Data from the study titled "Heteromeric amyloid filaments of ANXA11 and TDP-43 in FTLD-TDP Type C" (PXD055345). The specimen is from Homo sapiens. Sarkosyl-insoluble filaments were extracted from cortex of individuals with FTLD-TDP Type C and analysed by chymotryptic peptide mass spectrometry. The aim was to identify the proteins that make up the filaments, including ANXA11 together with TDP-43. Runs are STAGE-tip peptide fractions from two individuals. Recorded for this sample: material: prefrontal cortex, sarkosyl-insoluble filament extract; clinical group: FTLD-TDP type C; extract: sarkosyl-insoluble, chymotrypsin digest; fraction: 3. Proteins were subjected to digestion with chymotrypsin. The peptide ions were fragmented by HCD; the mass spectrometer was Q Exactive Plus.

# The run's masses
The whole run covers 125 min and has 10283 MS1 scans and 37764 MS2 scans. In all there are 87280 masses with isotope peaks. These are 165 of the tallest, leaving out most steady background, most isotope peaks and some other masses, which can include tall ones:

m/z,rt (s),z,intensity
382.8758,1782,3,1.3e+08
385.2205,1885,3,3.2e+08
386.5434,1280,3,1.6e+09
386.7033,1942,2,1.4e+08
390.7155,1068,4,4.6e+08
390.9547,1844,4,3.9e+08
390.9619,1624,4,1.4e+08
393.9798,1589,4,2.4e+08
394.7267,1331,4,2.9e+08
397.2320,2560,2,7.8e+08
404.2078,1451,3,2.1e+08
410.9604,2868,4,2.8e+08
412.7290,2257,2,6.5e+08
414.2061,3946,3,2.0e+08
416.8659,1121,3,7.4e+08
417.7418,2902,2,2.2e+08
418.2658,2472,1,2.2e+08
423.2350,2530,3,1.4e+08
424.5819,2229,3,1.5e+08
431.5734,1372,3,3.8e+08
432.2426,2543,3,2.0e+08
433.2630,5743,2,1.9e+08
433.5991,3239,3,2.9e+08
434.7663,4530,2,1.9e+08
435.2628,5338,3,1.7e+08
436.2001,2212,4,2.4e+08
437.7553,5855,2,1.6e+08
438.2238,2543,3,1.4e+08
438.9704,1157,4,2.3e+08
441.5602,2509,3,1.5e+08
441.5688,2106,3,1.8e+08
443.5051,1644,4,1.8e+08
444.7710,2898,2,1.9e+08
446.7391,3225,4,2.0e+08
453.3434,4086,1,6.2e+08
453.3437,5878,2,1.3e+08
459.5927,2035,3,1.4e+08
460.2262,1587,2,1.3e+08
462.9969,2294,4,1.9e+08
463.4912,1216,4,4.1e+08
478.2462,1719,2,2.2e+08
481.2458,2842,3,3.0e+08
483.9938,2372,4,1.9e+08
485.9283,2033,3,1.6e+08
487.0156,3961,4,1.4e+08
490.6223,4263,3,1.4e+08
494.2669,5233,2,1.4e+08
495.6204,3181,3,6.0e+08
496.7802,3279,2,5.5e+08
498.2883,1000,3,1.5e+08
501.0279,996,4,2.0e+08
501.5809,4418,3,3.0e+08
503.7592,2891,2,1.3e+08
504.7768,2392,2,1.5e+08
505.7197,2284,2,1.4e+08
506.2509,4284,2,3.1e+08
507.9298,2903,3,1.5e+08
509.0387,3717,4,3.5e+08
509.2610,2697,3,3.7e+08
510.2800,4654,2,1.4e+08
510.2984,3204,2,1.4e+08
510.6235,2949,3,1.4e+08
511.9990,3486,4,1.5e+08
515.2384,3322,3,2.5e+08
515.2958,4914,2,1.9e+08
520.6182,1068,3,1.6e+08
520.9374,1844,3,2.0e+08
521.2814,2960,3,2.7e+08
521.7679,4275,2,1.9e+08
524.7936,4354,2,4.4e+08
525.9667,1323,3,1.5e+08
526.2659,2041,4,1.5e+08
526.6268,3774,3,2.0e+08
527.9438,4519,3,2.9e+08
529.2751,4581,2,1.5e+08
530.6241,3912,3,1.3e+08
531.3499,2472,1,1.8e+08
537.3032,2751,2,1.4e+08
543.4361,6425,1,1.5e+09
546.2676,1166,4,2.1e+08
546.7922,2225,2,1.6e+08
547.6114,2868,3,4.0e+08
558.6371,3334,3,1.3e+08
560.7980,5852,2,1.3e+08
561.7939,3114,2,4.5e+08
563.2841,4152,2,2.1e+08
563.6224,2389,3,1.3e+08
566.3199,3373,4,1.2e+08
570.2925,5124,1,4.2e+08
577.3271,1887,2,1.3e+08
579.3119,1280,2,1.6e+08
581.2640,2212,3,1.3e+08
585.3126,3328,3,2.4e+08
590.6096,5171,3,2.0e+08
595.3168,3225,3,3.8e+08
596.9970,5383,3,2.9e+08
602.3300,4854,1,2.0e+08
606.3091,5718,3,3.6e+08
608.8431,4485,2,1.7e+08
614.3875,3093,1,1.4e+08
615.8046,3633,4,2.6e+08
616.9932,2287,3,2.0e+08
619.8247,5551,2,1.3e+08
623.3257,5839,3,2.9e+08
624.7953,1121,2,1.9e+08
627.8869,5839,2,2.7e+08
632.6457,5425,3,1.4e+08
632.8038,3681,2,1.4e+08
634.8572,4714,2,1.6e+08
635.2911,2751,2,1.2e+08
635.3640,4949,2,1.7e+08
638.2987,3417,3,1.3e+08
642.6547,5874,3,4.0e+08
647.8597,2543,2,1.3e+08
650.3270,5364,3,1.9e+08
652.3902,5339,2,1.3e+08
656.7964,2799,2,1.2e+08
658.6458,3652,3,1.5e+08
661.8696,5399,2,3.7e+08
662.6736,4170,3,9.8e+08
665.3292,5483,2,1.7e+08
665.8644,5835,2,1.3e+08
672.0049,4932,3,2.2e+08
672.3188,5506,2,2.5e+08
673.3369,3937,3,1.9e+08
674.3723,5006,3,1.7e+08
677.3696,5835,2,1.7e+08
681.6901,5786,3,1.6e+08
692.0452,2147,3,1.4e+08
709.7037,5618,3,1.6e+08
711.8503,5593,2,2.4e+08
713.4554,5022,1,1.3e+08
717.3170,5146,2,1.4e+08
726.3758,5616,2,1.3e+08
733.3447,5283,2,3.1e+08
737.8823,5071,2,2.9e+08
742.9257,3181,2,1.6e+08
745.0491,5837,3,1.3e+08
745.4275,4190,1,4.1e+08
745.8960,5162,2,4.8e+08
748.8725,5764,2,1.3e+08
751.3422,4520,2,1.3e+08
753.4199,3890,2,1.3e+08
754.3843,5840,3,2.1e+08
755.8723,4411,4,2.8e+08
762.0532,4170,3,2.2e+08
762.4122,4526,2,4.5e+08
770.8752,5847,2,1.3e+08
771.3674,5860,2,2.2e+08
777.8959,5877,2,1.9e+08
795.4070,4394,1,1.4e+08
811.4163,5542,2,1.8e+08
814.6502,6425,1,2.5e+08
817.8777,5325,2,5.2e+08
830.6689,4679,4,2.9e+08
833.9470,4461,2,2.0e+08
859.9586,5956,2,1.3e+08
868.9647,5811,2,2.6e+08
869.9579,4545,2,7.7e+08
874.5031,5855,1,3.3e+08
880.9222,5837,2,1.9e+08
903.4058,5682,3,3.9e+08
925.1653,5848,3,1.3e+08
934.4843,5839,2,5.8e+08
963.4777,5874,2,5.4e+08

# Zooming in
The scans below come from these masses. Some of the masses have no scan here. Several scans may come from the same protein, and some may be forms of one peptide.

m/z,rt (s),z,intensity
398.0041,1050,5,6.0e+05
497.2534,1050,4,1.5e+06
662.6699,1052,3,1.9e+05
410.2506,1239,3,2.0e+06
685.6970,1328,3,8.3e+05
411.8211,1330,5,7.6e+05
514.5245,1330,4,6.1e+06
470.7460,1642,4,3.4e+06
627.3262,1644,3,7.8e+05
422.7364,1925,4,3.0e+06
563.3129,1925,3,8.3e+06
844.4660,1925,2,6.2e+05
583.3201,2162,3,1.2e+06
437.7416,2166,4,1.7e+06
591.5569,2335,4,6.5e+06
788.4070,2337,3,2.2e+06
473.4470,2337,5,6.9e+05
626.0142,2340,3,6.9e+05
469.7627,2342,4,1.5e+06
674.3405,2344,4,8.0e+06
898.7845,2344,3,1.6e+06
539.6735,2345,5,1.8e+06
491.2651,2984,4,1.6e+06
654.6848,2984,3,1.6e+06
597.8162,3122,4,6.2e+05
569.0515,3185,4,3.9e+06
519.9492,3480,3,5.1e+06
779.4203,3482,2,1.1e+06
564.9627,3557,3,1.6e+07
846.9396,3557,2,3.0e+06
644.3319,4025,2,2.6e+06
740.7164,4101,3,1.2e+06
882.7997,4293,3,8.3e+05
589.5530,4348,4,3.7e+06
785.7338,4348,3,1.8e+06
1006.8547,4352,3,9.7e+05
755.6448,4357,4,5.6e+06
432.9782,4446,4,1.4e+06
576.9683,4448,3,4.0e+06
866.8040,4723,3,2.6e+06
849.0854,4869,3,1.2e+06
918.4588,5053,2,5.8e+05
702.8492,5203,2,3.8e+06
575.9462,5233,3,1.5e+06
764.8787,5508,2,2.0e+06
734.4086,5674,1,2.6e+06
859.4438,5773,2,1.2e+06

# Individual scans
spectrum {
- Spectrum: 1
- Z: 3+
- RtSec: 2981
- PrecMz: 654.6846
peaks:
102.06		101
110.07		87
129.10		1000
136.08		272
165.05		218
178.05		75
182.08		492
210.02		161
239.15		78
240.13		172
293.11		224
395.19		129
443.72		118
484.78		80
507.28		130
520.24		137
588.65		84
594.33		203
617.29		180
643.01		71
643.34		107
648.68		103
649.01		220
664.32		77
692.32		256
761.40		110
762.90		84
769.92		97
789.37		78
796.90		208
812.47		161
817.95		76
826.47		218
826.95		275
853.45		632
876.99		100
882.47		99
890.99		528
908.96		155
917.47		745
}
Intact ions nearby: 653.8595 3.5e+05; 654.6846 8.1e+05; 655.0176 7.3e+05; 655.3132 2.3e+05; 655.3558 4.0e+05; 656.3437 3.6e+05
Annotated peaks: 182.08 (y1); 796.90 (y14++); 853.45 (y15++); 917.47 (y16++); 769.92 (b14++); 826.47 (b15++); 890.99 (b16++); 293.11 (y2-H2O); 908.96 (y16-NH3++); 239.15 (b2-H2O); 240.13 (b2-NH3); 817.95 (b15-NH3++); 882.47 (b16-NH3++); 648.68 (parent-H2O+++); 649.01 (parent-NH3+++); 102.06 (imm E); 136.08 (imm Y)
First choice: KQLAAARGQRLEESLEY (probable, 90%)
Protein: Spectrin alpha chain, non-erythrocytic 1 (SPTAN1, Q13813)

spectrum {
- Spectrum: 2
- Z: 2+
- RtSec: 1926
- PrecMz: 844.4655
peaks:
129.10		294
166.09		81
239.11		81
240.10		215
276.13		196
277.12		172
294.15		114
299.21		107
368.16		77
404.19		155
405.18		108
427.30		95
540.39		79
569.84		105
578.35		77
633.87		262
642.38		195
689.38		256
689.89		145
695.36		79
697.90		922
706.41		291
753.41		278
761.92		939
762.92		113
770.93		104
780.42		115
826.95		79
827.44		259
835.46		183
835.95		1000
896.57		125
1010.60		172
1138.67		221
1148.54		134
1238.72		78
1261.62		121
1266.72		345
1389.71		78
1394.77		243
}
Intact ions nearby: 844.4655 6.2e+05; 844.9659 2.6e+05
Annotated peaks: 166.09 (y1); 294.15 (y2); 1148.54 (y9); 1261.62 (y10); 1389.71 (y11); 695.36 (y11++); 780.42 (y13++); 299.21 (b3); 427.30 (b4); 540.39 (b5); 896.57 (b8); 1010.60 (b9); 1138.67 (b10); 569.84 (b10++); 1266.72 (b11); 633.87 (b11++); 1394.77 (b12); 697.90 (b12++); 761.92 (b13++); 276.13 (y2-H2O); 277.12 (y2-NH3); 404.19 (y3-H2O); 405.18 (y3-NH3); 689.38 (b12-NH3++); 753.41 (b13-NH3++); 835.46 (parent-H2O++); 835.95 (parent-NH3++)
First choice: KGIKLREANQQQQF (confident, 99%)
Protein: Spectrin alpha chain, non-erythrocytic 1 (SPTAN1, Q13813)

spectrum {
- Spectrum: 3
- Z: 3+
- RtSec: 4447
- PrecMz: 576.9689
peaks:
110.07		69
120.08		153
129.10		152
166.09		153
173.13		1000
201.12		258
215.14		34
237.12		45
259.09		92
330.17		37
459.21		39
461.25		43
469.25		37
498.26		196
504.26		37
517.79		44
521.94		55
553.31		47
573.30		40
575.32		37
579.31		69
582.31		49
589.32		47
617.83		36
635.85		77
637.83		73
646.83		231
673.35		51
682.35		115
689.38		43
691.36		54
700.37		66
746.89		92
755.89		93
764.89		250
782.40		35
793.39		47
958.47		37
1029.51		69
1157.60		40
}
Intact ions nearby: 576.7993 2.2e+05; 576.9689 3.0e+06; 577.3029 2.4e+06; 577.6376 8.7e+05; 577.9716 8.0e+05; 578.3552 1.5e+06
Annotated peaks: 166.09 (y1); 237.12 (y2); 958.47 (y8); 1029.51 (y9); 1157.60 (y10); 579.31 (y10++); 635.85 (y11++); 700.37 (y12++); 764.89 (y13++); 201.12 (b2); 330.17 (b3); 459.21 (b4); 689.38 (b12++); 746.89 (b13++); 782.40 (b14++); 691.36 (y12-H2O++); 755.89 (y13-H2O++); 173.13 (a2); 259.09 (EE internal); 110.07 (imm H); 120.08 (imm F)
First choice: SLEEIKALREAHDAF (confident, 99%)
Protein: Spectrin alpha chain, non-erythrocytic 1 (SPTAN1, Q13813)

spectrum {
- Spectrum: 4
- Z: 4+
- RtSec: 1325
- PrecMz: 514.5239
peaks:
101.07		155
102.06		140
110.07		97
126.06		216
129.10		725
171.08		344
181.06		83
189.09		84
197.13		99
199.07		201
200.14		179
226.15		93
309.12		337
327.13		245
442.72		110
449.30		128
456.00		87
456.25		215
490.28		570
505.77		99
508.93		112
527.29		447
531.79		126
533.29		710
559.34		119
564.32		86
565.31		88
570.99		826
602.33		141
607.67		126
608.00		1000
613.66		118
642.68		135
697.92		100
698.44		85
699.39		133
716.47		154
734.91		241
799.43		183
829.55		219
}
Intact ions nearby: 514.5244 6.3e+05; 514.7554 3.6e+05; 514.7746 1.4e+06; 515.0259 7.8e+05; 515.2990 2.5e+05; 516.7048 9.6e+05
Annotated peaks: 490.28 (y4); 442.72 (y7++); 699.39 (y11++); 734.91 (y12++); 799.43 (y13++); 533.29 (y13+++); 570.99 (y14+++); 613.66 (y15+++); 642.68 (y16+++); 199.07 (b2-H2O); 327.13 (b3-H2O); 102.06 (a1); 189.09 (a2); 527.29 (QEIR internal); 101.07 (imm Q); 110.07 (imm H)
First choice: ESQLEATKRKHQEIRAM (confident, 99%)
Protein: Spectrin alpha chain, non-erythrocytic 1 (SPTAN1, Q13813)

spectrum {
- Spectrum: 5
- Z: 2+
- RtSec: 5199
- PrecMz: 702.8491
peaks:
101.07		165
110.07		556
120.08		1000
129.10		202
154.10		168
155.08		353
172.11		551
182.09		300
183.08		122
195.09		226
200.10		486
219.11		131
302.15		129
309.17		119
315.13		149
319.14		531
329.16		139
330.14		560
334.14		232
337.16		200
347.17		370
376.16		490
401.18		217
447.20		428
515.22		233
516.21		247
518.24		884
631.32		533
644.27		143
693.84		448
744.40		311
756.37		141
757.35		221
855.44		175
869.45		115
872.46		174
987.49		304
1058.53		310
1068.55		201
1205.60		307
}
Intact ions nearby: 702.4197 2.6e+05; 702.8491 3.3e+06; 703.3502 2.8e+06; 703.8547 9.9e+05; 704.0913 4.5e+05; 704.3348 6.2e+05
Annotated peaks: 319.14 (y2); 376.16 (y3); 447.20 (y4); 518.24 (y5); 631.32 (y6); 744.40 (y7); 872.46 (y8); 987.49 (y9); 1058.53 (y10); 1205.60 (y11); 200.10 (b2); 347.17 (b3); 855.44 (y8-NH3); 182.09 (b2-H2O); 183.08 (b2-NH3); 329.16 (b3-H2O); 330.14 (b3-NH3); 401.18 (b4-NH3); 515.22 (b5-H2O); 516.21 (b5-NH3); 644.27 (b6-NH3); 756.37 (b7-H2O); 757.35 (b7-NH3); 869.45 (b8-H2O); 1068.55 (b11-H2O); 101.07 (a1); 172.11 (a2); 693.84 (parent-H2O++); 195.09 (GH internal); 219.11 (AF internal); 315.13 (ADQ internal); 334.14 (FAD internal); 337.16 (AAGH internal); 110.07 (imm H); 120.08 (imm F)
First choice: QAFADQLIAAGHY (confident, 99%)
Protein: Spectrin alpha chain, non-erythrocytic 1 (SPTAN1, Q13813)

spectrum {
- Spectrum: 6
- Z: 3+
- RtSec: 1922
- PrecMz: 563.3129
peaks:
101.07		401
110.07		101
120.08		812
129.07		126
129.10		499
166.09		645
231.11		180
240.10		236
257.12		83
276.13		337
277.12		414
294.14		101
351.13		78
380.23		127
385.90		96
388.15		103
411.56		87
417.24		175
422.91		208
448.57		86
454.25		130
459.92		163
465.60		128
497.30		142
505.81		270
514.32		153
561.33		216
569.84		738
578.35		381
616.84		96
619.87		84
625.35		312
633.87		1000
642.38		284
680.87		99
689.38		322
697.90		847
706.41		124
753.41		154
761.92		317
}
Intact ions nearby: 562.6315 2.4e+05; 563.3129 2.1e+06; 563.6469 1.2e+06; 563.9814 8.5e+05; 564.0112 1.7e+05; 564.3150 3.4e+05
Same neutral mass as scan 2, at another charge and at about the same time. Recurring here: that scan's b10++, b11++, b12++, b13++, y1 and y2.
Annotated peaks: 166.09 (y1); 294.14 (y2); 505.81 (b9++); 569.84 (b10++); 633.87 (b11++); 697.90 (b12++); 761.92 (b13++); 276.13 (y2-H2O); 277.12 (y2-NH3); 497.30 (b9-NH3++); 561.33 (b10-NH3++); 625.35 (b11-NH3++); 689.38 (b12-NH3++); 753.41 (b13-NH3++); 257.12 (QQ internal); 101.07 (imm Q); 120.08 (imm F)
First choice: KGIKLREANQQQQF (probable, 90%)
Protein: Spectrin alpha chain, non-erythrocytic 1 (SPTAN1, Q13813)

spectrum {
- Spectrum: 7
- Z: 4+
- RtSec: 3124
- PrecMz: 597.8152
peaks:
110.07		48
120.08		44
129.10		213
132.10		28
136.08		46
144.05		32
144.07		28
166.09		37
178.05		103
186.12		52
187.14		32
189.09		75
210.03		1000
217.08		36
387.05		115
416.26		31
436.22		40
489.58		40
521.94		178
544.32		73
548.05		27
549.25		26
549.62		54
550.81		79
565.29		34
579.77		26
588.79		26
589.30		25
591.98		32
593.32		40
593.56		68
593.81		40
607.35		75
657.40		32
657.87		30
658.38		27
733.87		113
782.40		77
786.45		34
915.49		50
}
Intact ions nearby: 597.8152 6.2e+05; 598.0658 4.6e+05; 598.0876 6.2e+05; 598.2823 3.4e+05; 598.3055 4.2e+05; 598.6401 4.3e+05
Annotated peaks: 132.10 (y1); 416.26 (y3); 544.32 (y4); 657.40 (y5); 786.45 (y6); 915.49 (y7); 550.81 (y9++); 607.35 (y10++); 657.87 (y11++); 217.08 (b2); 579.77 (b11-NH3++); 189.09 (a2); 593.32 (parent-H2O++++); 593.56 (parent-NH3++++); 593.81 (parent-NH3++++ iso1)
First choice: DTGKKLSDDNTIGKEEIQQRL (confident, 99%)
Protein: Spectrin alpha chain, non-erythrocytic 1 (SPTAN1, Q13813)

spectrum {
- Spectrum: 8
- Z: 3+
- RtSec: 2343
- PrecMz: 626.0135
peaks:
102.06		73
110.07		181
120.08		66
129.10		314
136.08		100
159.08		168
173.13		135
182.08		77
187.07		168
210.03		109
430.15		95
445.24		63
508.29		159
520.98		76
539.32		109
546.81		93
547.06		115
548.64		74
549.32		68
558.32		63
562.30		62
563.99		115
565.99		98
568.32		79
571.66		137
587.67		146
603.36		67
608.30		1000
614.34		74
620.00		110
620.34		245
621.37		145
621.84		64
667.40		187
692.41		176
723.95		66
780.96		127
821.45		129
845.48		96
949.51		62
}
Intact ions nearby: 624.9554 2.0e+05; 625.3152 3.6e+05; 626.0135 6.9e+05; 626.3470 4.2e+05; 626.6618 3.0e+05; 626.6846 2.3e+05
Annotated peaks: 182.08 (y1); 508.29 (y4); 621.37 (y5); 692.41 (y6); 821.45 (y7); 949.51 (y8); 603.36 (y10++); 667.40 (y11++); 723.95 (y12++); 780.96 (y13++); 520.98 (y13+++); 845.48 (y14++); 563.99 (y14+++); 587.67 (y15+++); 187.07 (b2); 430.15 (b4); 159.08 (a2); 620.00 (parent-H2O+++); 620.34 (parent-NH3+++); 102.06 (imm E); 136.08 (imm Y)
First choice: DAENIKKKQEALVARY (confident, 99%)
Protein: Spectrin alpha chain, non-erythrocytic 1 (SPTAN1, Q13813)

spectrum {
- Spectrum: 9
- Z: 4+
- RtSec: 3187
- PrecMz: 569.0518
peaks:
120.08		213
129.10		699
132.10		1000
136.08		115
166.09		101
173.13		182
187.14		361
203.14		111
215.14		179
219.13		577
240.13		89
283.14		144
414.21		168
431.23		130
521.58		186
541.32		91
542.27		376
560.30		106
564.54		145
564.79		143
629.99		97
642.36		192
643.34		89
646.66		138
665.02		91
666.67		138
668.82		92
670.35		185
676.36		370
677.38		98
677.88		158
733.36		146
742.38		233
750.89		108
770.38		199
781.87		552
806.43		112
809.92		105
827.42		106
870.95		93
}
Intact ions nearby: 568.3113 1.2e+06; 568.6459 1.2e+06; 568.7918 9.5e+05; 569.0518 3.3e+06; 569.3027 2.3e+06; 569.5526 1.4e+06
Annotated peaks: 132.10 (y1); 219.13 (y2); 809.92 (y15++); 414.21 (b3); 542.27 (b4); 770.38 (b6); 742.38 (b12++); 806.43 (b13++); 870.95 (b14++)
First choice: RQEQIDNQTRITKEAGSVSL (probable, 90%)
Protein: Spectrin alpha chain, non-erythrocytic 1 (SPTAN1, Q13813)

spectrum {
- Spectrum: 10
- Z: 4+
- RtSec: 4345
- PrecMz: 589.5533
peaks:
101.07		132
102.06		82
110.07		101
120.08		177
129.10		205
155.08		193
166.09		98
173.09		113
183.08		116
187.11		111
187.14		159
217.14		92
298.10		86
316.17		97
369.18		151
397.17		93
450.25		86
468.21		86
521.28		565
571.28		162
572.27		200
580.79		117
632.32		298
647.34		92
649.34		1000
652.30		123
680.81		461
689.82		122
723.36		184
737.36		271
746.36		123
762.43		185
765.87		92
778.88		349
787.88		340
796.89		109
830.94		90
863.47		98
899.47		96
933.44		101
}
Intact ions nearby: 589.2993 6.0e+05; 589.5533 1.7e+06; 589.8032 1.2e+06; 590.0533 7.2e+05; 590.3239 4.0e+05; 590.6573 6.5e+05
Annotated peaks: 166.09 (y1); 450.25 (y3); 521.28 (y4); 649.34 (y5); 762.43 (y6); 863.47 (y7); 830.94 (y14++); 899.47 (y15++); 647.34 (y17+++); 689.82 (b13++); 746.36 (b14++); 796.89 (b15++); 632.32 (y5-NH3); 183.08 (b2-H2O); 298.10 (b3-H2O); 397.17 (b4-H2O); 468.21 (b5-H2O); 652.30 (b12-H2O++); 680.81 (b13-H2O++); 737.36 (b14-H2O++); 787.88 (b15-H2O++); 102.06 (a1); 173.09 (a2); 101.07 (imm Q); 110.07 (imm H); 120.08 (imm F)
First choice: EADVAAHQDRIDGITIQARQF isolated at M+1 (confident, 99%)
Protein: Spectrin alpha chain, non-erythrocytic 1 (SPTAN1, Q13813)

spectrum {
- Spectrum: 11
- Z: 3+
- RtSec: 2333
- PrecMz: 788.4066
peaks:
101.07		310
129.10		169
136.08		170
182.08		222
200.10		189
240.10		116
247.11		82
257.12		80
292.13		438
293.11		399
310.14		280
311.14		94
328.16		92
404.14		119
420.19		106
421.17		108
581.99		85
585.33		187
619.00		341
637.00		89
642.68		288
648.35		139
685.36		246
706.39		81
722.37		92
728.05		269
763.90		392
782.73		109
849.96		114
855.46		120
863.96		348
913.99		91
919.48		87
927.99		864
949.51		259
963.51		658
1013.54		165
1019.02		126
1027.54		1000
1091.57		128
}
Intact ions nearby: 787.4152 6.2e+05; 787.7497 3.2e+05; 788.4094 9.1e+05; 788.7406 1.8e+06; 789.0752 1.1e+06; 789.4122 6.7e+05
Annotated peaks: 182.08 (y1); 310.14 (y2); 585.33 (b10++); 706.39 (b12++); 763.90 (b13++); 863.96 (b15++); 927.99 (b16++); 963.51 (b17++); 1027.54 (b18++); 1091.57 (b19++); 292.13 (y2-H2O); 293.11 (y2-NH3); 420.19 (y3-H2O); 421.17 (y3-NH3); 919.48 (b16-NH3++); 1019.02 (b18-NH3++); 782.73 (parent-NH3+++); 200.10 (QA internal); 257.12 (QQ internal); 328.16 (QAQ internal); 101.07 (imm Q); 136.08 (imm Y)
First choice: KAKASQRRQDLEDSLQAQQY (probable, 90%)
Protein: Spectrin alpha chain, non-erythrocytic 1 (SPTAN1, Q13813)

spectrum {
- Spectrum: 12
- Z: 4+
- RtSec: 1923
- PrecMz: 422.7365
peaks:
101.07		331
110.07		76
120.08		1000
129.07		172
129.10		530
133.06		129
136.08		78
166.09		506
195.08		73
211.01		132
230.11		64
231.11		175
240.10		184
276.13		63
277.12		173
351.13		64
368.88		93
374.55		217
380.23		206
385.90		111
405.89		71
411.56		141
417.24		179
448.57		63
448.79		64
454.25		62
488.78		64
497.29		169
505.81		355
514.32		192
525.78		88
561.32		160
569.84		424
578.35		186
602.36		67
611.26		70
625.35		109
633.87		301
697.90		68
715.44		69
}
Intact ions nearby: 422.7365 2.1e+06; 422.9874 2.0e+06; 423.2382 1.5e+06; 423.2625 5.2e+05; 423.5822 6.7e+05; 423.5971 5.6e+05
The same neutral mass as scan 6, in a different charge state and at about the same time. Recurring here: scan 6's b9++, b10++, b11++, b12++ and y1.
Annotated peaks: 166.09 (y1); 448.79 (b8++); 505.81 (b9++); 569.84 (b10++); 380.23 (b10+++); 633.87 (b11++); 697.90 (b12++); 276.13 (y2-H2O); 277.12 (y2-NH3); 497.29 (b9-NH3++); 561.32 (b10-NH3++); 625.35 (b11-NH3++); 101.07 (imm Q); 120.08 (imm F)
First choice: KGIKLREANQQQQF (probable, 90%)
Protein: Spectrin alpha chain, non-erythrocytic 1 (SPTAN1, Q13813)

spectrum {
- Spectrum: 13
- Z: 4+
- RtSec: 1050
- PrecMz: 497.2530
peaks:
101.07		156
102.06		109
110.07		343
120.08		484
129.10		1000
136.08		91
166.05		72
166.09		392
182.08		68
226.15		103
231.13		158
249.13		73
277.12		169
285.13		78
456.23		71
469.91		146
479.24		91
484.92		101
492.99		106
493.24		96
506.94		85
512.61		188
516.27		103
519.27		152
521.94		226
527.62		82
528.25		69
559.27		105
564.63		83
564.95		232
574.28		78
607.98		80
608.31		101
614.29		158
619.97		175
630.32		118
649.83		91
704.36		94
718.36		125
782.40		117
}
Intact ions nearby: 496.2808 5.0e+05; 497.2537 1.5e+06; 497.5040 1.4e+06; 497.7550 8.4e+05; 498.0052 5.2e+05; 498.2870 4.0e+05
Annotated peaks: 166.09 (y1); 608.31 (y10++); 574.28 (y14+++); 619.97 (y15+++); 528.25 (b4); 782.40 (b13++); 521.94 (b13+++); 564.63 (b14+++); 277.12 (y2-H2O); 249.13 (b2-NH3); 492.99 (parent-NH3++++); 101.07 (imm Q); 102.06 (imm E); 110.07 (imm H); 120.08 (imm F); 493.24 (parent-NH3++++ iso1)
First choice: KHFDKDKSGRLNHQEF (probable, 90%)
Protein: Spectrin alpha chain, non-erythrocytic 1 (SPTAN1, Q13813)

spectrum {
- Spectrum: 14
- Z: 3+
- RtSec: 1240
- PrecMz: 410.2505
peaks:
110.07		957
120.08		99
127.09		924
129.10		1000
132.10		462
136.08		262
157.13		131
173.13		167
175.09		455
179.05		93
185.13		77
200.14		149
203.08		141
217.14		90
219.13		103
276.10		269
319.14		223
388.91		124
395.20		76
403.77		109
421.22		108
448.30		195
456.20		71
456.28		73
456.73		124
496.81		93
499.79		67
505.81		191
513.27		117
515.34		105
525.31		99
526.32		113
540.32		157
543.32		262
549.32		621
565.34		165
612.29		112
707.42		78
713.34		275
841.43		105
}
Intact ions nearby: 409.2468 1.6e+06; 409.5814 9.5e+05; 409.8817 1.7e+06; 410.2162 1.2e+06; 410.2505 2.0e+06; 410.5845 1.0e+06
Annotated peaks: 132.10 (y1); 219.13 (y2); 565.34 (y10++); 448.30 (b8++); 505.81 (b9++); 549.32 (b10++); 403.77 (b7-H2O++); 496.81 (b9-H2O++); 540.32 (b10-H2O++)
First choice: VARKQKLADSL (probable, 90%)
Protein: Spectrin alpha chain, non-erythrocytic 1 (SPTAN1, Q13813)

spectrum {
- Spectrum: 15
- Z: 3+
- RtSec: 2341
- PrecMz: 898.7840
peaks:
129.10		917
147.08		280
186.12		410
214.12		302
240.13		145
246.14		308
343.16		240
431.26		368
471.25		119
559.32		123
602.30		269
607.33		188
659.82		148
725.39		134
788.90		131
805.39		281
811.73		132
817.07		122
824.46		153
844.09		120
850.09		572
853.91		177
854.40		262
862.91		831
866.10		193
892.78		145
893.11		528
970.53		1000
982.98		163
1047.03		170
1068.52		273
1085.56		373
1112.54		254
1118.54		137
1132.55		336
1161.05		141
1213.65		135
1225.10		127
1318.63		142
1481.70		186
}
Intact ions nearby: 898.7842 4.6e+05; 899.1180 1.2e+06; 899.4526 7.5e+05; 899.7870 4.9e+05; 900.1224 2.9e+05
Annotated peaks: 147.08 (y1); 246.14 (y2); 431.26 (y4); 559.32 (y5); 970.53 (y9); 1085.56 (y10); 1213.65 (y11); 607.33 (y11++); 788.90 (y14++); 982.98 (y18++); 1047.03 (y19++); 1112.54 (y20++); 214.12 (b2); 343.16 (b3); 471.25 (b4); 602.30 (b5); 1118.54 (b10); 1318.63 (b12); 659.82 (b12++); 1481.70 (b13); 805.39 (b14++); 862.91 (b15++); 1068.52 (b19++); 1132.55 (b20++); 1161.05 (b21++); 1225.10 (b22++); 853.91 (b15-H2O++); 854.40 (b15-NH3++); 186.12 (a2); 892.78 (parent-H2O+++); 893.11 (parent-NH3+++)
First choice: VNEKMKTATDEAYKDPSNLQGKVQ (confident, 99%)
Protein: Spectrin alpha chain, non-erythrocytic 1 (SPTAN1, Q13813)

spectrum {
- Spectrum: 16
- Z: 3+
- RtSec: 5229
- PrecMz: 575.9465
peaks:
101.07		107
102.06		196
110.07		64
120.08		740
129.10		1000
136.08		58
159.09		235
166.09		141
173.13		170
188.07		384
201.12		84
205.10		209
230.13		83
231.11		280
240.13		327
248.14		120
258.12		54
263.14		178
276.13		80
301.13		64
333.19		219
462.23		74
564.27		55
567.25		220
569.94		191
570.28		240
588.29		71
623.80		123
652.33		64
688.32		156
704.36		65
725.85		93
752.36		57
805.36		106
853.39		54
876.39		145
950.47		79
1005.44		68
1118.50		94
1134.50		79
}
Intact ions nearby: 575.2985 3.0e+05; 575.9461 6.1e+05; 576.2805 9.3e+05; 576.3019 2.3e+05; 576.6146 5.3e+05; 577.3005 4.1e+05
Annotated peaks: 205.10 (y1); 333.19 (y2); 462.23 (y3); 704.36 (y5); 588.29 (y9++); 725.85 (y11++); 276.13 (b2); 258.12 (b2-H2O); 805.36 (b6-NH3); 876.39 (b7-NH3); 1005.44 (b8-NH3); 567.25 (b9-H2O++); 623.80 (b10-H2O++); 688.32 (b11-H2O++); 752.36 (b12-H2O++); 101.07 (a1); 248.14 (a2); 569.94 (parent-H2O+++); 102.06 (imm E); 120.08 (imm F); 159.09 (imm W); 570.28 (parent-H2O+++ iso1)
First choice: QFFQRDAEELEKW (confident, 99%)
Protein: Spectrin alpha chain, non-erythrocytic 1 (SPTAN1, Q13813)

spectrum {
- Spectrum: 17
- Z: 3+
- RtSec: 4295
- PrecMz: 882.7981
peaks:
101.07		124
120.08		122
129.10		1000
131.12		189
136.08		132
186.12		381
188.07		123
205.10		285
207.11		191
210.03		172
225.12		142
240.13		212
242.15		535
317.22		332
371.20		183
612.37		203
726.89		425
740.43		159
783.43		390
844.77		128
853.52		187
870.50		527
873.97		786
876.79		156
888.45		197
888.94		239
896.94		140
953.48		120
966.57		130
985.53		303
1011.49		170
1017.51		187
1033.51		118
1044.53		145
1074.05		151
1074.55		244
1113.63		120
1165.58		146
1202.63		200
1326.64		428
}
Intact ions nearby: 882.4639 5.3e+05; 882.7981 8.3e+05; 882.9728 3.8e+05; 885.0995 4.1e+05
Annotated peaks: 317.22 (y3); 870.50 (y8); 985.53 (y9); 1113.63 (y10); 896.94 (y16++); 953.48 (y17++); 1017.51 (y18++); 1074.05 (y19++); 1202.63 (y21++); 844.77 (y22+++); 242.15 (b2); 371.20 (b3); 612.37 (b5); 740.43 (b6); 853.52 (b7); 888.45 (b15++); 1044.53 (b18++); 225.12 (b2-NH3); 876.79 (parent-NH3+++); 186.12 (GK internal); 101.07 (imm Q); 136.08 (imm Y); 888.94 (b15++ iso1); 1074.55 (y19++ iso1)
First choice: IQEKLQIASDENYKDPTNLQGKL isolated at M+1 (confident, 99%)
Protein: Spectrin alpha chain, non-erythrocytic 1 (SPTAN1, Q13813)

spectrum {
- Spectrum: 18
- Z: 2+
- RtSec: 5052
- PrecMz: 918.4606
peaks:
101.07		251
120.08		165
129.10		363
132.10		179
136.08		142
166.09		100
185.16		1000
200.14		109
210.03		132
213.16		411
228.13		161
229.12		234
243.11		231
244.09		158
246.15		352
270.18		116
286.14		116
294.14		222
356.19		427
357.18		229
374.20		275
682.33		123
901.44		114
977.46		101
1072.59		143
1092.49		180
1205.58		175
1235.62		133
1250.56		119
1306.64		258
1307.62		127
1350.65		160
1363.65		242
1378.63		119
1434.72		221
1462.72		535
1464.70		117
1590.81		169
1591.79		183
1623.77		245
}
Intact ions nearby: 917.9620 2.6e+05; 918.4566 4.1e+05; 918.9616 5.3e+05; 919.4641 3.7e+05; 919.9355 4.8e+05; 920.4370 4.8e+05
Annotated peaks: 132.10 (y1); 246.15 (y2); 374.20 (y3); 1072.59 (y10); 1235.62 (y11); 1350.65 (y12); 1623.77 (y15); 213.16 (b2); 270.18 (b3); 977.46 (b9); 1092.49 (b10); 1205.58 (b11); 1306.64 (b12); 1363.65 (b13); 682.33 (b13++); 1462.72 (b14); 1590.81 (b15); 228.13 (y2-H2O); 229.12 (y2-NH3); 356.19 (y3-H2O); 357.18 (y3-NH3); 185.16 (a2); 1434.72 (a14); 243.11 (QN internal); 101.07 (imm Q); 136.08 (imm Y)
First choice: LVGSEDYGRDLTGVQNL (confident, 99%)
Protein: Spectrin alpha chain, non-erythrocytic 1 (SPTAN1, Q13813)

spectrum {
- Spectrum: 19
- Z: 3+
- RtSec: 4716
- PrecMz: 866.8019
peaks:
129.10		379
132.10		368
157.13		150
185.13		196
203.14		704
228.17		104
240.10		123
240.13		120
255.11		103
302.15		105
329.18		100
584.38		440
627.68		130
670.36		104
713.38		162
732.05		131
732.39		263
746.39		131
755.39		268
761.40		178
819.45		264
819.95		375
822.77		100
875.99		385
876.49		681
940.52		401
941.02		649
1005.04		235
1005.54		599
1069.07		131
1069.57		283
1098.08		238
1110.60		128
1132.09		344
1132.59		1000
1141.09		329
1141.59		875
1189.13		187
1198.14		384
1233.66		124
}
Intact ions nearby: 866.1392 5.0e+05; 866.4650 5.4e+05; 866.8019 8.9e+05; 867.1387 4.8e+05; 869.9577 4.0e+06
Annotated peaks: 132.10 (y1); 203.14 (y2); 228.17 (b2); 584.38 (b5); 819.45 (b15++); 875.99 (b16++); 940.52 (b17++); 1005.04 (b18++); 1069.07 (b19++); 1141.09 (b21++); 185.13 (y2-H2O); 1132.09 (b21-H2O++); 1132.59 (b21-NH3++); 1189.13 (b22-NH3++); 329.18 (GSIA internal); 819.95 (b15++ iso1); 876.49 (b16++ iso1); 941.02 (b17++ iso1); 1005.54 (b18++ iso1); 1069.57 (b19++ iso1); 1141.59 (b21++ iso1)
First choice: VKKLDPAQSASRENLLEEQGSIAL isolated at M+2 (possible, 55%) or VKKLDPAQSASRENLLEEQ(deam)GSIAL isolated at M+1 (unlikely, 25%) or VKKLDPAQSASREN(deam)LLEEQGSIAL isolated at M+1 (unlikely, 5%)
Either deamidation, or the instrument picked a heavier isotope.
Protein: Spectrin alpha chain, non-erythrocytic 1 (SPTAN1, Q13813)

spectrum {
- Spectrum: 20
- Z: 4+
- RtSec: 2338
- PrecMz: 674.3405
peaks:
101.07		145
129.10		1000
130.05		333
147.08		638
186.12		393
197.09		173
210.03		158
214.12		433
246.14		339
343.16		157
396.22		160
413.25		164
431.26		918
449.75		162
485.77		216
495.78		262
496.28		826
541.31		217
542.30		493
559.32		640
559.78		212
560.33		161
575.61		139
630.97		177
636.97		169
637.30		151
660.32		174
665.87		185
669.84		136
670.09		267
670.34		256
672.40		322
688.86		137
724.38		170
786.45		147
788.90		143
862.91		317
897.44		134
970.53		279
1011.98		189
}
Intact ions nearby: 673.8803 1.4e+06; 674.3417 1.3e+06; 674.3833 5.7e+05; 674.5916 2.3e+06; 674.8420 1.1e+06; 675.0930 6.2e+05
Same neutral mass as scan 15, in a different charge state and at about the same time. Recurring here: scan 15's b3, b15++, y1, y2, y4, y5, y9 and y14++.
Annotated peaks: 147.08 (y1); 246.14 (y2); 431.26 (y4); 559.32 (y5); 672.40 (y6); 786.45 (y7); 970.53 (y9); 485.77 (y9++); 688.86 (y12++); 724.38 (y13++); 788.90 (y14++); 214.12 (b2); 343.16 (b3); 559.78 (b10++); 862.91 (b15++); 575.61 (b15+++); 636.97 (b17+++); 1011.98 (b18++); 130.05 (y1-NH3); 413.25 (y4-H2O); 542.30 (y5-NH3); 197.09 (b2-NH3); 186.12 (a2); 669.84 (parent-H2O++++); 670.09 (parent-NH3++++); 101.07 (imm Q); 670.34 (parent-NH3++++ iso1)
First choice: VNEKMKTATDEAYKDPSNLQGKVQ (confident, 99%)
Protein: Spectrin alpha chain, non-erythrocytic 1 (SPTAN1, Q13813)

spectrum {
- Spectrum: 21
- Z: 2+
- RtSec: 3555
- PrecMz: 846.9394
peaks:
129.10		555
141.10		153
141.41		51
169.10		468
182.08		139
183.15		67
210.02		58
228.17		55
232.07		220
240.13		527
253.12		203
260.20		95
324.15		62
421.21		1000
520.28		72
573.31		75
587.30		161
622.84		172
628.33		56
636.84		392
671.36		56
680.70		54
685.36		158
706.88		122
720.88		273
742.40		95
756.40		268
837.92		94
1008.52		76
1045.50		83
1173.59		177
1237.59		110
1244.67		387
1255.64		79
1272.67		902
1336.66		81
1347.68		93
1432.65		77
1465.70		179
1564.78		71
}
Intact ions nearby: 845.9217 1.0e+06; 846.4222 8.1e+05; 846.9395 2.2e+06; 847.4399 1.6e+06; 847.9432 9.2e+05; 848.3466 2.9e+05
Annotated peaks: 182.08 (y1); 253.12 (y2); 324.15 (y3); 421.21 (y4); 520.28 (y5); 1008.52 (y9); 1237.59 (y11); 1336.66 (y12); 1465.70 (y13); 1564.78 (y14); 228.17 (b2); 1173.59 (b10); 587.30 (b10++); 1272.67 (b11); 636.84 (b11++); 720.88 (b13++); 756.40 (b14++); 1255.64 (b11-NH3); 628.33 (b11-NH3++); 1244.67 (a11); 141.10 (PA-CO internal); 169.10 (PA internal); 240.13 (PAA internal)
First choice: KVEVNDRQGFVPAAY (confident, 99%)
Protein: Spectrin alpha chain, non-erythrocytic 1 (SPTAN1, Q13813)

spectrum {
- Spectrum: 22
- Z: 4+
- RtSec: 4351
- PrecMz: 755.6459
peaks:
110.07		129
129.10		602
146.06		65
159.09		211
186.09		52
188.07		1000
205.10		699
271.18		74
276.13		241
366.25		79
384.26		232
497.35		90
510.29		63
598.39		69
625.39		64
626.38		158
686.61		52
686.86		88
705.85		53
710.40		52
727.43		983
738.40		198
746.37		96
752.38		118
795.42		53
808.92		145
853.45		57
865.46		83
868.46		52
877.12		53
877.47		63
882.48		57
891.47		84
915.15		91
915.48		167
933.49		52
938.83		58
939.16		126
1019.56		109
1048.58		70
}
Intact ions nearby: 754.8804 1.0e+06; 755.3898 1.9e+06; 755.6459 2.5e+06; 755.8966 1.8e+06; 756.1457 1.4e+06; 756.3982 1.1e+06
Annotated peaks: 205.10 (y1); 276.13 (y2); 271.18 (b3); 384.26 (b4); 497.35 (b5); 1019.56 (b9); 510.29 (b9++); 752.38 (b13++); 808.92 (b14++); 865.46 (b15++); 853.45 (b22+++); 891.47 (b23+++); 915.15 (b24+++); 938.83 (b25+++); 366.25 (b4-H2O); 110.07 (imm H); 159.09 (imm W); 915.48 (b24+++ iso1); 939.16 (b25+++ iso1)
First choice: AAKLIQEQHPEEELIKTKQDEVNAAW isolated at M+1 (probable, 90%)
Protein: Spectrin alpha chain, non-erythrocytic 1 (SPTAN1, Q13813)

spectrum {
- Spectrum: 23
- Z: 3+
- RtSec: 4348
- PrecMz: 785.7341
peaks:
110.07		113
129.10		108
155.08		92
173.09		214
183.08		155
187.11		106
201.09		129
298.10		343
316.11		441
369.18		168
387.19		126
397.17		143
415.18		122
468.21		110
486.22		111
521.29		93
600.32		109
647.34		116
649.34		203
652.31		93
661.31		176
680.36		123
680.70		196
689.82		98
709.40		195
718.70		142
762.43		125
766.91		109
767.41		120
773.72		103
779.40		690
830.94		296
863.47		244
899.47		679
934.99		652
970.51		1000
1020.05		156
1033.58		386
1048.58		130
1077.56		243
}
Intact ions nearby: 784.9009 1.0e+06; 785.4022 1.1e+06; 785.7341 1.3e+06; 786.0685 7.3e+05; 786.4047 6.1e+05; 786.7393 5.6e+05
Annotated peaks: 521.29 (y4); 649.34 (y5); 762.43 (y6); 863.47 (y7); 1033.58 (y9); 709.40 (y12++); 766.91 (y13++); 830.94 (y14++); 899.47 (y15++); 934.99 (y16++); 970.51 (y17++); 1020.05 (y18++); 680.36 (y18+++); 1077.56 (y19++); 718.70 (y19+++); 201.09 (b2); 316.11 (b3); 415.18 (b4); 486.22 (b5); 661.31 (b12++); 689.82 (b13++); 183.08 (b2-H2O); 298.10 (b3-H2O); 397.17 (b4-H2O); 468.21 (b5-H2O); 652.31 (b12-H2O++); 173.09 (a2); 779.40 (parent-H2O+++); 110.07 (imm H); 680.70 (y18+++ iso1); 767.41 (y13++ iso1)
First choice: EADVAAHQDRIDGITIQARQF isolated at M+1 (confident, 99%)
Protein: Spectrin alpha chain, non-erythrocytic 1 (SPTAN1, Q13813)

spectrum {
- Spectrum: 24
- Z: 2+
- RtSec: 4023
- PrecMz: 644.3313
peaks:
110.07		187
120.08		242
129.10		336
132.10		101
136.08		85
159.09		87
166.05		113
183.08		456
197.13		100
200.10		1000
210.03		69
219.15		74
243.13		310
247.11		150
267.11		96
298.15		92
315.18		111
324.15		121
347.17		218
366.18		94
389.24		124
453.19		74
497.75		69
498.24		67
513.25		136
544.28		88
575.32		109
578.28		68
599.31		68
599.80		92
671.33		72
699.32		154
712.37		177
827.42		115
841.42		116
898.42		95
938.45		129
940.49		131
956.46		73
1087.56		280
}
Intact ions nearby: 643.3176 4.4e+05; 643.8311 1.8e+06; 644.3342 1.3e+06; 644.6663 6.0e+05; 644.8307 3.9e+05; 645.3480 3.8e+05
Annotated peaks: 132.10 (y1); 389.24 (y3); 575.32 (y4); 712.37 (y5); 841.42 (y6); 940.49 (y7); 1087.56 (y8); 544.28 (y8++); 200.10 (b2); 347.17 (b3); 898.42 (b7); 578.28 (b9++); 243.13 (y2-H2O); 599.31 (y9-H2O++); 599.80 (y9-NH3++); 183.08 (b2-NH3); 267.11 (EH internal); 315.18 (WK internal); 324.15 (HW internal); 366.18 (VEH internal); 453.19 (EHW internal); 513.25 (FVEH internal); 110.07 (imm H); 120.08 (imm F); 159.09 (imm W)
First choice: AQFVEHWKEL isolated at M+1 (confident, 99%)
Protein: Spectrin alpha chain, non-erythrocytic 1 (SPTAN1, Q13813)

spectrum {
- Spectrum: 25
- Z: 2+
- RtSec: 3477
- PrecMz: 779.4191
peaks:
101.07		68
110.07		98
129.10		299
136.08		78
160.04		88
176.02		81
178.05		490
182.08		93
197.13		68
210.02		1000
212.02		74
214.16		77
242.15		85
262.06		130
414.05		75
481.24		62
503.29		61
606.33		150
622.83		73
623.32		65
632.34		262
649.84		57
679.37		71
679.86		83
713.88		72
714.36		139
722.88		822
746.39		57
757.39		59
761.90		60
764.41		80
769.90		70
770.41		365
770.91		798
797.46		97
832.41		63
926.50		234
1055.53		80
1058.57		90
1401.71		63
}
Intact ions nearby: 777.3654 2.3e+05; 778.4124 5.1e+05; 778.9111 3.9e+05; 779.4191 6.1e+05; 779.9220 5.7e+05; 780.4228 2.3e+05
Annotated peaks: 503.29 (y4); 632.34 (y5); 832.41 (y7); 797.46 (b7); 926.50 (b8); 1055.53 (b9); 606.33 (b10++); 649.84 (b11++); 713.88 (b12++); 242.15 (y2-H2O); 770.41 (parent-H2O++); 770.91 (parent-NH3++); 101.07 (imm Q)
First choice: RSLQQLAEERSQL (confident, 99%)
Protein: Spectrin alpha chain, non-erythrocytic 1 (SPTAN1, Q13813)

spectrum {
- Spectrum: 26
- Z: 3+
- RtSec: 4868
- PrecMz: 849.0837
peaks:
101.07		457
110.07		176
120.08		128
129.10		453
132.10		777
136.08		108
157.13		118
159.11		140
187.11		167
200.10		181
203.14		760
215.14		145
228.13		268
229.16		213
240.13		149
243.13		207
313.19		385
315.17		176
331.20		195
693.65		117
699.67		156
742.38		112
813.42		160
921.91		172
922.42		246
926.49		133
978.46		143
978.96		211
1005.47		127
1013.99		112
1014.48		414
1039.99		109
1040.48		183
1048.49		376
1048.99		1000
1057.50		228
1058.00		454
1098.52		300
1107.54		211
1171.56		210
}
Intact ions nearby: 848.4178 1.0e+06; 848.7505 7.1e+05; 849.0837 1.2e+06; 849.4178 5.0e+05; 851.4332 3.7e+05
Annotated peaks: 132.10 (y1); 203.14 (y2); 331.20 (y3); 243.13 (b2); 742.38 (b6); 813.42 (b7); 926.49 (b8); 921.91 (b16++); 978.46 (b17++); 1013.99 (b18++); 1057.50 (b19++); 313.19 (y3-H2O); 1005.47 (b18-NH3++); 1048.49 (b19-H2O++); 1048.99 (b19-NH3++); 1098.52 (b20-NH3++); 215.14 (a2); 159.11 (SV-CO internal); 187.11 (SV internal); 200.10 (QA internal); 228.13 (LN internal); 315.17 (SVQ internal); 101.07 (imm Q); 110.07 (imm H); 136.08 (imm Y); 922.42 (b16++ iso1); 978.96 (b17++ iso1); 1058.00 (b19++ iso1)
First choice: IEEKNQALNTDNYGHDLASVQAL isolated at M+2 (possible, 50%) or IEEKNQALNTDN(deam)YGHDLASVQAL isolated at M+1 (unlikely, 35%) or IEEKNQALN(deam)TDNYGHDLASVQAL isolated at M+1 (unlikely, 15%)
Either deamidation, or the instrument picked a heavier isotope.
Protein: Spectrin alpha chain, non-erythrocytic 1 (SPTAN1, Q13813)

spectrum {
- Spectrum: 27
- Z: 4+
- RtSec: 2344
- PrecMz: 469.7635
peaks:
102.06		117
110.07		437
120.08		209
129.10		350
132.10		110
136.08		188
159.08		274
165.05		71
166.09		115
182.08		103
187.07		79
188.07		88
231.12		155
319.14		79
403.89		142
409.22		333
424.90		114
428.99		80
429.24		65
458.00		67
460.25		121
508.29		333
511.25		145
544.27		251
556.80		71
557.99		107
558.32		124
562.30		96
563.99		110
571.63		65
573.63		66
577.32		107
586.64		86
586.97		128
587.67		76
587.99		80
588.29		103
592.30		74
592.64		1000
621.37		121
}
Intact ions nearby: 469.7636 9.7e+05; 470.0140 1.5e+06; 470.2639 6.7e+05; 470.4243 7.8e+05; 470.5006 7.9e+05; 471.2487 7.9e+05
The same neutral mass as scan 8, in a different charge state and at about the same time. The peaks in common include scan 8's b2, y1, y4, y5, y14+++ and y15+++.
Annotated peaks: 182.08 (y1); 409.22 (y3); 508.29 (y4); 621.37 (y5); 563.99 (y14+++); 587.67 (y15+++); 187.07 (b2); 159.08 (a2); 102.06 (imm E); 136.08 (imm Y)
First choice: DAENIKKKQEALVARY (probable, 90%)
Protein: Spectrin alpha chain, non-erythrocytic 1 (SPTAN1, Q13813)

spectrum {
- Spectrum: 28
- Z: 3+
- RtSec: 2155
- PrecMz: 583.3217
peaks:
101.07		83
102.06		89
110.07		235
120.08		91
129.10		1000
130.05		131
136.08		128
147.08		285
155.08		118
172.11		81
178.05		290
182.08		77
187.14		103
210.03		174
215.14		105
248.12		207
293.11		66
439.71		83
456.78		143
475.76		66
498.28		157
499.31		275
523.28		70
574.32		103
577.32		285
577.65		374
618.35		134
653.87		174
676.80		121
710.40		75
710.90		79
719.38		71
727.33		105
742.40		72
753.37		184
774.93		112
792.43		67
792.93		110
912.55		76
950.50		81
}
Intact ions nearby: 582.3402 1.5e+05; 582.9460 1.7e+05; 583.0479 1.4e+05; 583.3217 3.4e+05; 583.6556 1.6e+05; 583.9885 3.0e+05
Annotated peaks: 147.08 (y1); 248.12 (y2); 912.55 (y8); 456.78 (y8++); 618.35 (y11++); 653.87 (y12++); 710.40 (y13++); 774.93 (y14++); 130.05 (y1-NH3); 742.40 (b14-NH3++); 792.43 (b15-H2O++); 792.93 (b15-NH3++); 101.07 (a1); 172.11 (a2); 577.32 (parent-H2O+++); 577.65 (parent-NH3+++); 102.06 (imm E); 110.07 (imm H); 710.90 (y13++ iso1)
First choice: QAEIAGHEPRIKAVTQ (probable, 90%)
Protein: Spectrin alpha chain, non-erythrocytic 1 (SPTAN1, Q13813)

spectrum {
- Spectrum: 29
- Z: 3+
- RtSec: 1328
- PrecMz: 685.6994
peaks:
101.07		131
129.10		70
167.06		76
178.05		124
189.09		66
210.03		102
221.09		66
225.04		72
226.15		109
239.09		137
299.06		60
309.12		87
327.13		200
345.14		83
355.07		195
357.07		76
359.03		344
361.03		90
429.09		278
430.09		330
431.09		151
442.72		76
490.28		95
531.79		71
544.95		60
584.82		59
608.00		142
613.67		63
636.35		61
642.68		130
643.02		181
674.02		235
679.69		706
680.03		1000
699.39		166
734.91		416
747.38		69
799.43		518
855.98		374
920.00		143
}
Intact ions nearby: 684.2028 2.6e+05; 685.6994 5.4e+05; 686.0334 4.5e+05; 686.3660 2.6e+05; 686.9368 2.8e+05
Same neutral mass as scan 4, at another charge and at about the same time. Shared peaks include that scan's y4, y7++, y11++, y12++, y13++, y15+++ and y16+++.
Annotated peaks: 490.28 (y4); 747.38 (y6); 442.72 (y7++); 584.82 (y9++); 699.39 (y11++); 734.91 (y12++); 799.43 (y13++); 855.98 (y14++); 920.00 (y15++); 613.67 (y15+++); 642.68 (y16+++); 345.14 (b3); 327.13 (b3-H2O); 189.09 (a2); 679.69 (parent-H2O+++); 680.03 (parent-NH3+++); 101.07 (imm Q); 643.02 (y16+++ iso1)
First choice: ESQLEATKRKHQEIRAM (confident, 99%)
Protein: Spectrin alpha chain, non-erythrocytic 1 (SPTAN1, Q13813)

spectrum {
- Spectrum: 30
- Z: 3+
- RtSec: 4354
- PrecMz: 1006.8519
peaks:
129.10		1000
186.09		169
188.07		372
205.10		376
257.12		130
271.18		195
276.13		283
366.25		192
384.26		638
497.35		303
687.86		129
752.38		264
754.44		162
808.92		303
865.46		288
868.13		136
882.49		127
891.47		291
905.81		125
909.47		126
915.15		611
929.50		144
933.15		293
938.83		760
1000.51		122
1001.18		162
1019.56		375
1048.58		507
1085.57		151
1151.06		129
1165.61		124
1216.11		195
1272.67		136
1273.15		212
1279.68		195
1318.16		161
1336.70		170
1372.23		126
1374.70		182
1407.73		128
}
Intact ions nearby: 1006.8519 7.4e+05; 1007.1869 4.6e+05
Annotated peaks: 205.10 (y1); 276.13 (y2); 1000.51 (y17++); 1318.16 (y22++); 271.18 (b3); 384.26 (b4); 497.35 (b5); 754.44 (b7); 882.49 (b8); 1019.56 (b9); 1374.70 (b12); 687.86 (b12++); 752.38 (b13++); 808.92 (b14++); 865.46 (b15++); 929.50 (b16++); 1165.61 (b20++); 1279.68 (b22++); 1336.70 (b23++); 1372.23 (b24++); 1407.73 (b25++); 366.25 (b4-H2O); 1001.18 (parent-NH3+++); 186.09 (NA internal); 257.12 (NAA internal)
First choice: AAKLIQEQHPEEELIKTKQDEVNAAW (confident, 99%)
Protein: Spectrin alpha chain, non-erythrocytic 1 (SPTAN1, Q13813)

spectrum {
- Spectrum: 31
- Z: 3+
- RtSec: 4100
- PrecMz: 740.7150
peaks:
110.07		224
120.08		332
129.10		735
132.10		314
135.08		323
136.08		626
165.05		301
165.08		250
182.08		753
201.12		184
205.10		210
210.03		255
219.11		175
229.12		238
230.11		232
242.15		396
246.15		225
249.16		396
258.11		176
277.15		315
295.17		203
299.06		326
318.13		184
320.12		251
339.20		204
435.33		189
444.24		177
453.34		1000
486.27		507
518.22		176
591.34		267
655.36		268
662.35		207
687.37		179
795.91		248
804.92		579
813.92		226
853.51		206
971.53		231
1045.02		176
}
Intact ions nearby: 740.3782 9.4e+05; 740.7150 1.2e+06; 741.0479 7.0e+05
Annotated peaks: 132.10 (y1); 246.15 (y2); 444.24 (y4); 687.37 (y6); 242.15 (b2); 853.51 (b7); 229.12 (y2-NH3); 1045.02 (y18-NH3++); 136.08 (imm Y)
First choice: IQEKLQIASDENYKDPTNL isolated at M+1 (probable, 90%)
Protein: Spectrin alpha chain, non-erythrocytic 1 (SPTAN1, Q13813)

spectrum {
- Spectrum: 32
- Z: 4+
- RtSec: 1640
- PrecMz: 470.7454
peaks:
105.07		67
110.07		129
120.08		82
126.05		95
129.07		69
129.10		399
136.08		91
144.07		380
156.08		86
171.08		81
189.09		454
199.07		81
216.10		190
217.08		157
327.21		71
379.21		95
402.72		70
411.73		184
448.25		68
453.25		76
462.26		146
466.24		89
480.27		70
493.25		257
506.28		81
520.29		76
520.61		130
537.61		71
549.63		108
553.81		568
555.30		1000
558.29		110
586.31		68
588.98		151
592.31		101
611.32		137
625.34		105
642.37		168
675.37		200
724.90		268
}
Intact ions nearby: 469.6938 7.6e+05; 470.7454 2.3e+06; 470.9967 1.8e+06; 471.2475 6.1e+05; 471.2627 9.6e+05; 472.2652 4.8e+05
Annotated peaks: 379.21 (y3); 493.25 (y4); 553.81 (y9++); 611.32 (y10++); 675.37 (y11++); 724.90 (y12++); 555.30 (y14+++); 588.98 (y15+++); 217.08 (b2); 199.07 (b2-H2O); 189.09 (a2); 466.24 (parent-H2O++++); 216.10 (SQ internal); 120.08 (imm F)
First choice: DTSQVKDKRDTINGRF (confident, 99%)
Protein: Spectrin alpha chain, non-erythrocytic 1 (SPTAN1, Q13813)

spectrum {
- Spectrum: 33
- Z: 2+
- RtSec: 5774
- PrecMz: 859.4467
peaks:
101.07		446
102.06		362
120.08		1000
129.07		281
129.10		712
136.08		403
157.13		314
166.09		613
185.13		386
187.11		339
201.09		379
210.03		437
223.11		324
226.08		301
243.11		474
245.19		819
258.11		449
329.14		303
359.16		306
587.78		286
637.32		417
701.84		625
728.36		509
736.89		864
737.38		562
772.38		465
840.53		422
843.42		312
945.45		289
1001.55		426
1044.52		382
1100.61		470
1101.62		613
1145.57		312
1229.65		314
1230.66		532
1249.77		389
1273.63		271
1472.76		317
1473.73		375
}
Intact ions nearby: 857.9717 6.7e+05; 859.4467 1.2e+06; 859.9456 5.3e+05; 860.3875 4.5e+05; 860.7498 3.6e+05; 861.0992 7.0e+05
Annotated peaks: 245.19 (y2); 187.11 (b2); 945.45 (b9); 1044.52 (b10); 1145.57 (b11); 1273.63 (b13); 637.32 (b13++); 701.84 (b14++); 258.11 (GAE internal); 329.14 (GAEA internal); 359.16 (TGAE internal); 102.06 (imm E)
First choice: VSSDELAKDVTGAEALL (probable, 90%)
Protein: Spectrin alpha chain, non-erythrocytic 1 (SPTAN1, Q13813)

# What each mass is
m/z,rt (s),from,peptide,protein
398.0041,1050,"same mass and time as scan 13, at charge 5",KHFDKDKSGRLNHQEF,SPTAN1
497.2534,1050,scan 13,KHFDKDKSGRLNHQEF,SPTAN1
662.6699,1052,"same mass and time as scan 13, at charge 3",KHFDKDKSGRLNHQEF,SPTAN1
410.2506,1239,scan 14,VARKQKLADSL,SPTAN1
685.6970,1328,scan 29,ESQLEATKRKHQEIRAM,SPTAN1
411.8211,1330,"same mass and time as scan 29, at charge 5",ESQLEATKRKHQEIRAM,SPTAN1
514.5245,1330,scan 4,ESQLEATKRKHQEIRAM,SPTAN1
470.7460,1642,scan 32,DTSQVKDKRDTINGRF,SPTAN1
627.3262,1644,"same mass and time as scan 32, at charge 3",DTSQVKDKRDTINGRF,SPTAN1
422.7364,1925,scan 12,KGIKLREANQQQQF,SPTAN1
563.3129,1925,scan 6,KGIKLREANQQQQF,SPTAN1
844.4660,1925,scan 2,KGIKLREANQQQQF,SPTAN1
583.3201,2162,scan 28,QAEIAGHEPRIKAVTQ,SPTAN1
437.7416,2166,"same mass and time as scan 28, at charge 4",QAEIAGHEPRIKAVTQ,SPTAN1
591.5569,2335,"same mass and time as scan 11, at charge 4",KAKASQRRQDLEDSLQAQQY,SPTAN1
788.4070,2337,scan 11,KAKASQRRQDLEDSLQAQQY,SPTAN1
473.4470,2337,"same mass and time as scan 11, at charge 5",KAKASQRRQDLEDSLQAQQY,SPTAN1
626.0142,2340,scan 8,DAENIKKKQEALVARY,SPTAN1
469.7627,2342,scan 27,DAENIKKKQEALVARY,SPTAN1
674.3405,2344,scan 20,VNEKMKTATDEAYKDPSNLQGKVQ,SPTAN1
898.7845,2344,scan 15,VNEKMKTATDEAYKDPSNLQGKVQ,SPTAN1
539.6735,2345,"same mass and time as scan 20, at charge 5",VNEKMKTATDEAYKDPSNLQGKVQ,SPTAN1
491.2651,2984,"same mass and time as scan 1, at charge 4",KQLAAARGQRLEESLEY,SPTAN1
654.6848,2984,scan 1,KQLAAARGQRLEESLEY,SPTAN1
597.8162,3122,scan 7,DTGKKLSDDNTIGKEEIQQRL,SPTAN1
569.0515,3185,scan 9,RQEQIDNQTRITKEAGSVSL,SPTAN1
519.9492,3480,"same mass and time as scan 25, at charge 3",RSLQQLAEERSQL,SPTAN1
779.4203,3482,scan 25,RSLQQLAEERSQL,SPTAN1
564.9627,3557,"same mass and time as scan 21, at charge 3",KVEVNDRQGFVPAAY,SPTAN1
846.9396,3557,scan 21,KVEVNDRQGFVPAAY,SPTAN1
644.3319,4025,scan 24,AQFVEHWKEL isolated at M+1,SPTAN1
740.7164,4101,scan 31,IQEKLQIASDENYKDPTNL isolated at M+1,SPTAN1
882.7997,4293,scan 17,IQEKLQIASDENYKDPTNLQGKL isolated at M+1,SPTAN1
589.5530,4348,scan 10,EADVAAHQDRIDGITIQARQF isolated at M+1,SPTAN1
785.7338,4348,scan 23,EADVAAHQDRIDGITIQARQF isolated at M+1,SPTAN1
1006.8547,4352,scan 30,AAKLIQEQHPEEELIKTKQDEVNAAW,SPTAN1
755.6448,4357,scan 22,AAKLIQEQHPEEELIKTKQDEVNAAW isolated at M+1,SPTAN1
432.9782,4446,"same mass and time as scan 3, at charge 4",SLEEIKALREAHDAF,SPTAN1
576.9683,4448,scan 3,SLEEIKALREAHDAF,SPTAN1
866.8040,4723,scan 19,VKKLDPAQSASRENLLEEQGSIAL isolated at M+2 (uncertain),SPTAN1
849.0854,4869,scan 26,IEEKNQALNTDNYGHDLASVQAL isolated at M+2 (uncertain),SPTAN1
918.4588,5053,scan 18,LVGSEDYGRDLTGVQNL,SPTAN1
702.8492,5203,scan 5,QAFADQLIAAGHY,SPTAN1
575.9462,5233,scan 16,QFFQRDAEELEKW,SPTAN1
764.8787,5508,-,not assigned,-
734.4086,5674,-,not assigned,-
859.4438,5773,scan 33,VSSDELAKDVTGAEALL,SPTAN1

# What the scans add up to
- Scans 1, 2, 3, 4, 5, 6, 7, 8, 9, 10, 11, 12, 13, 14, 15, 16, 17, 18, 19, 20, 21, 22, 23, 24, 25, 26, 27, 28, 29, 30, 31, 32 and 33: 26 peptides of Spectrin alpha chain, non-erythrocytic 1 (SPTAN1, Q13813). These scans cover residues 47-82, 212-237, 589-612, 670-683, 724-744, 751-766, 774-784, 830-845, 876-895, 1006-1064, 1216-1228, 1249-1271, 1362-1378, 1505-1517, 1731-1746, 1786-1802, 1825-1872, 2122-2136, 2242-2258 and 2333-2348 of its 2472 residues.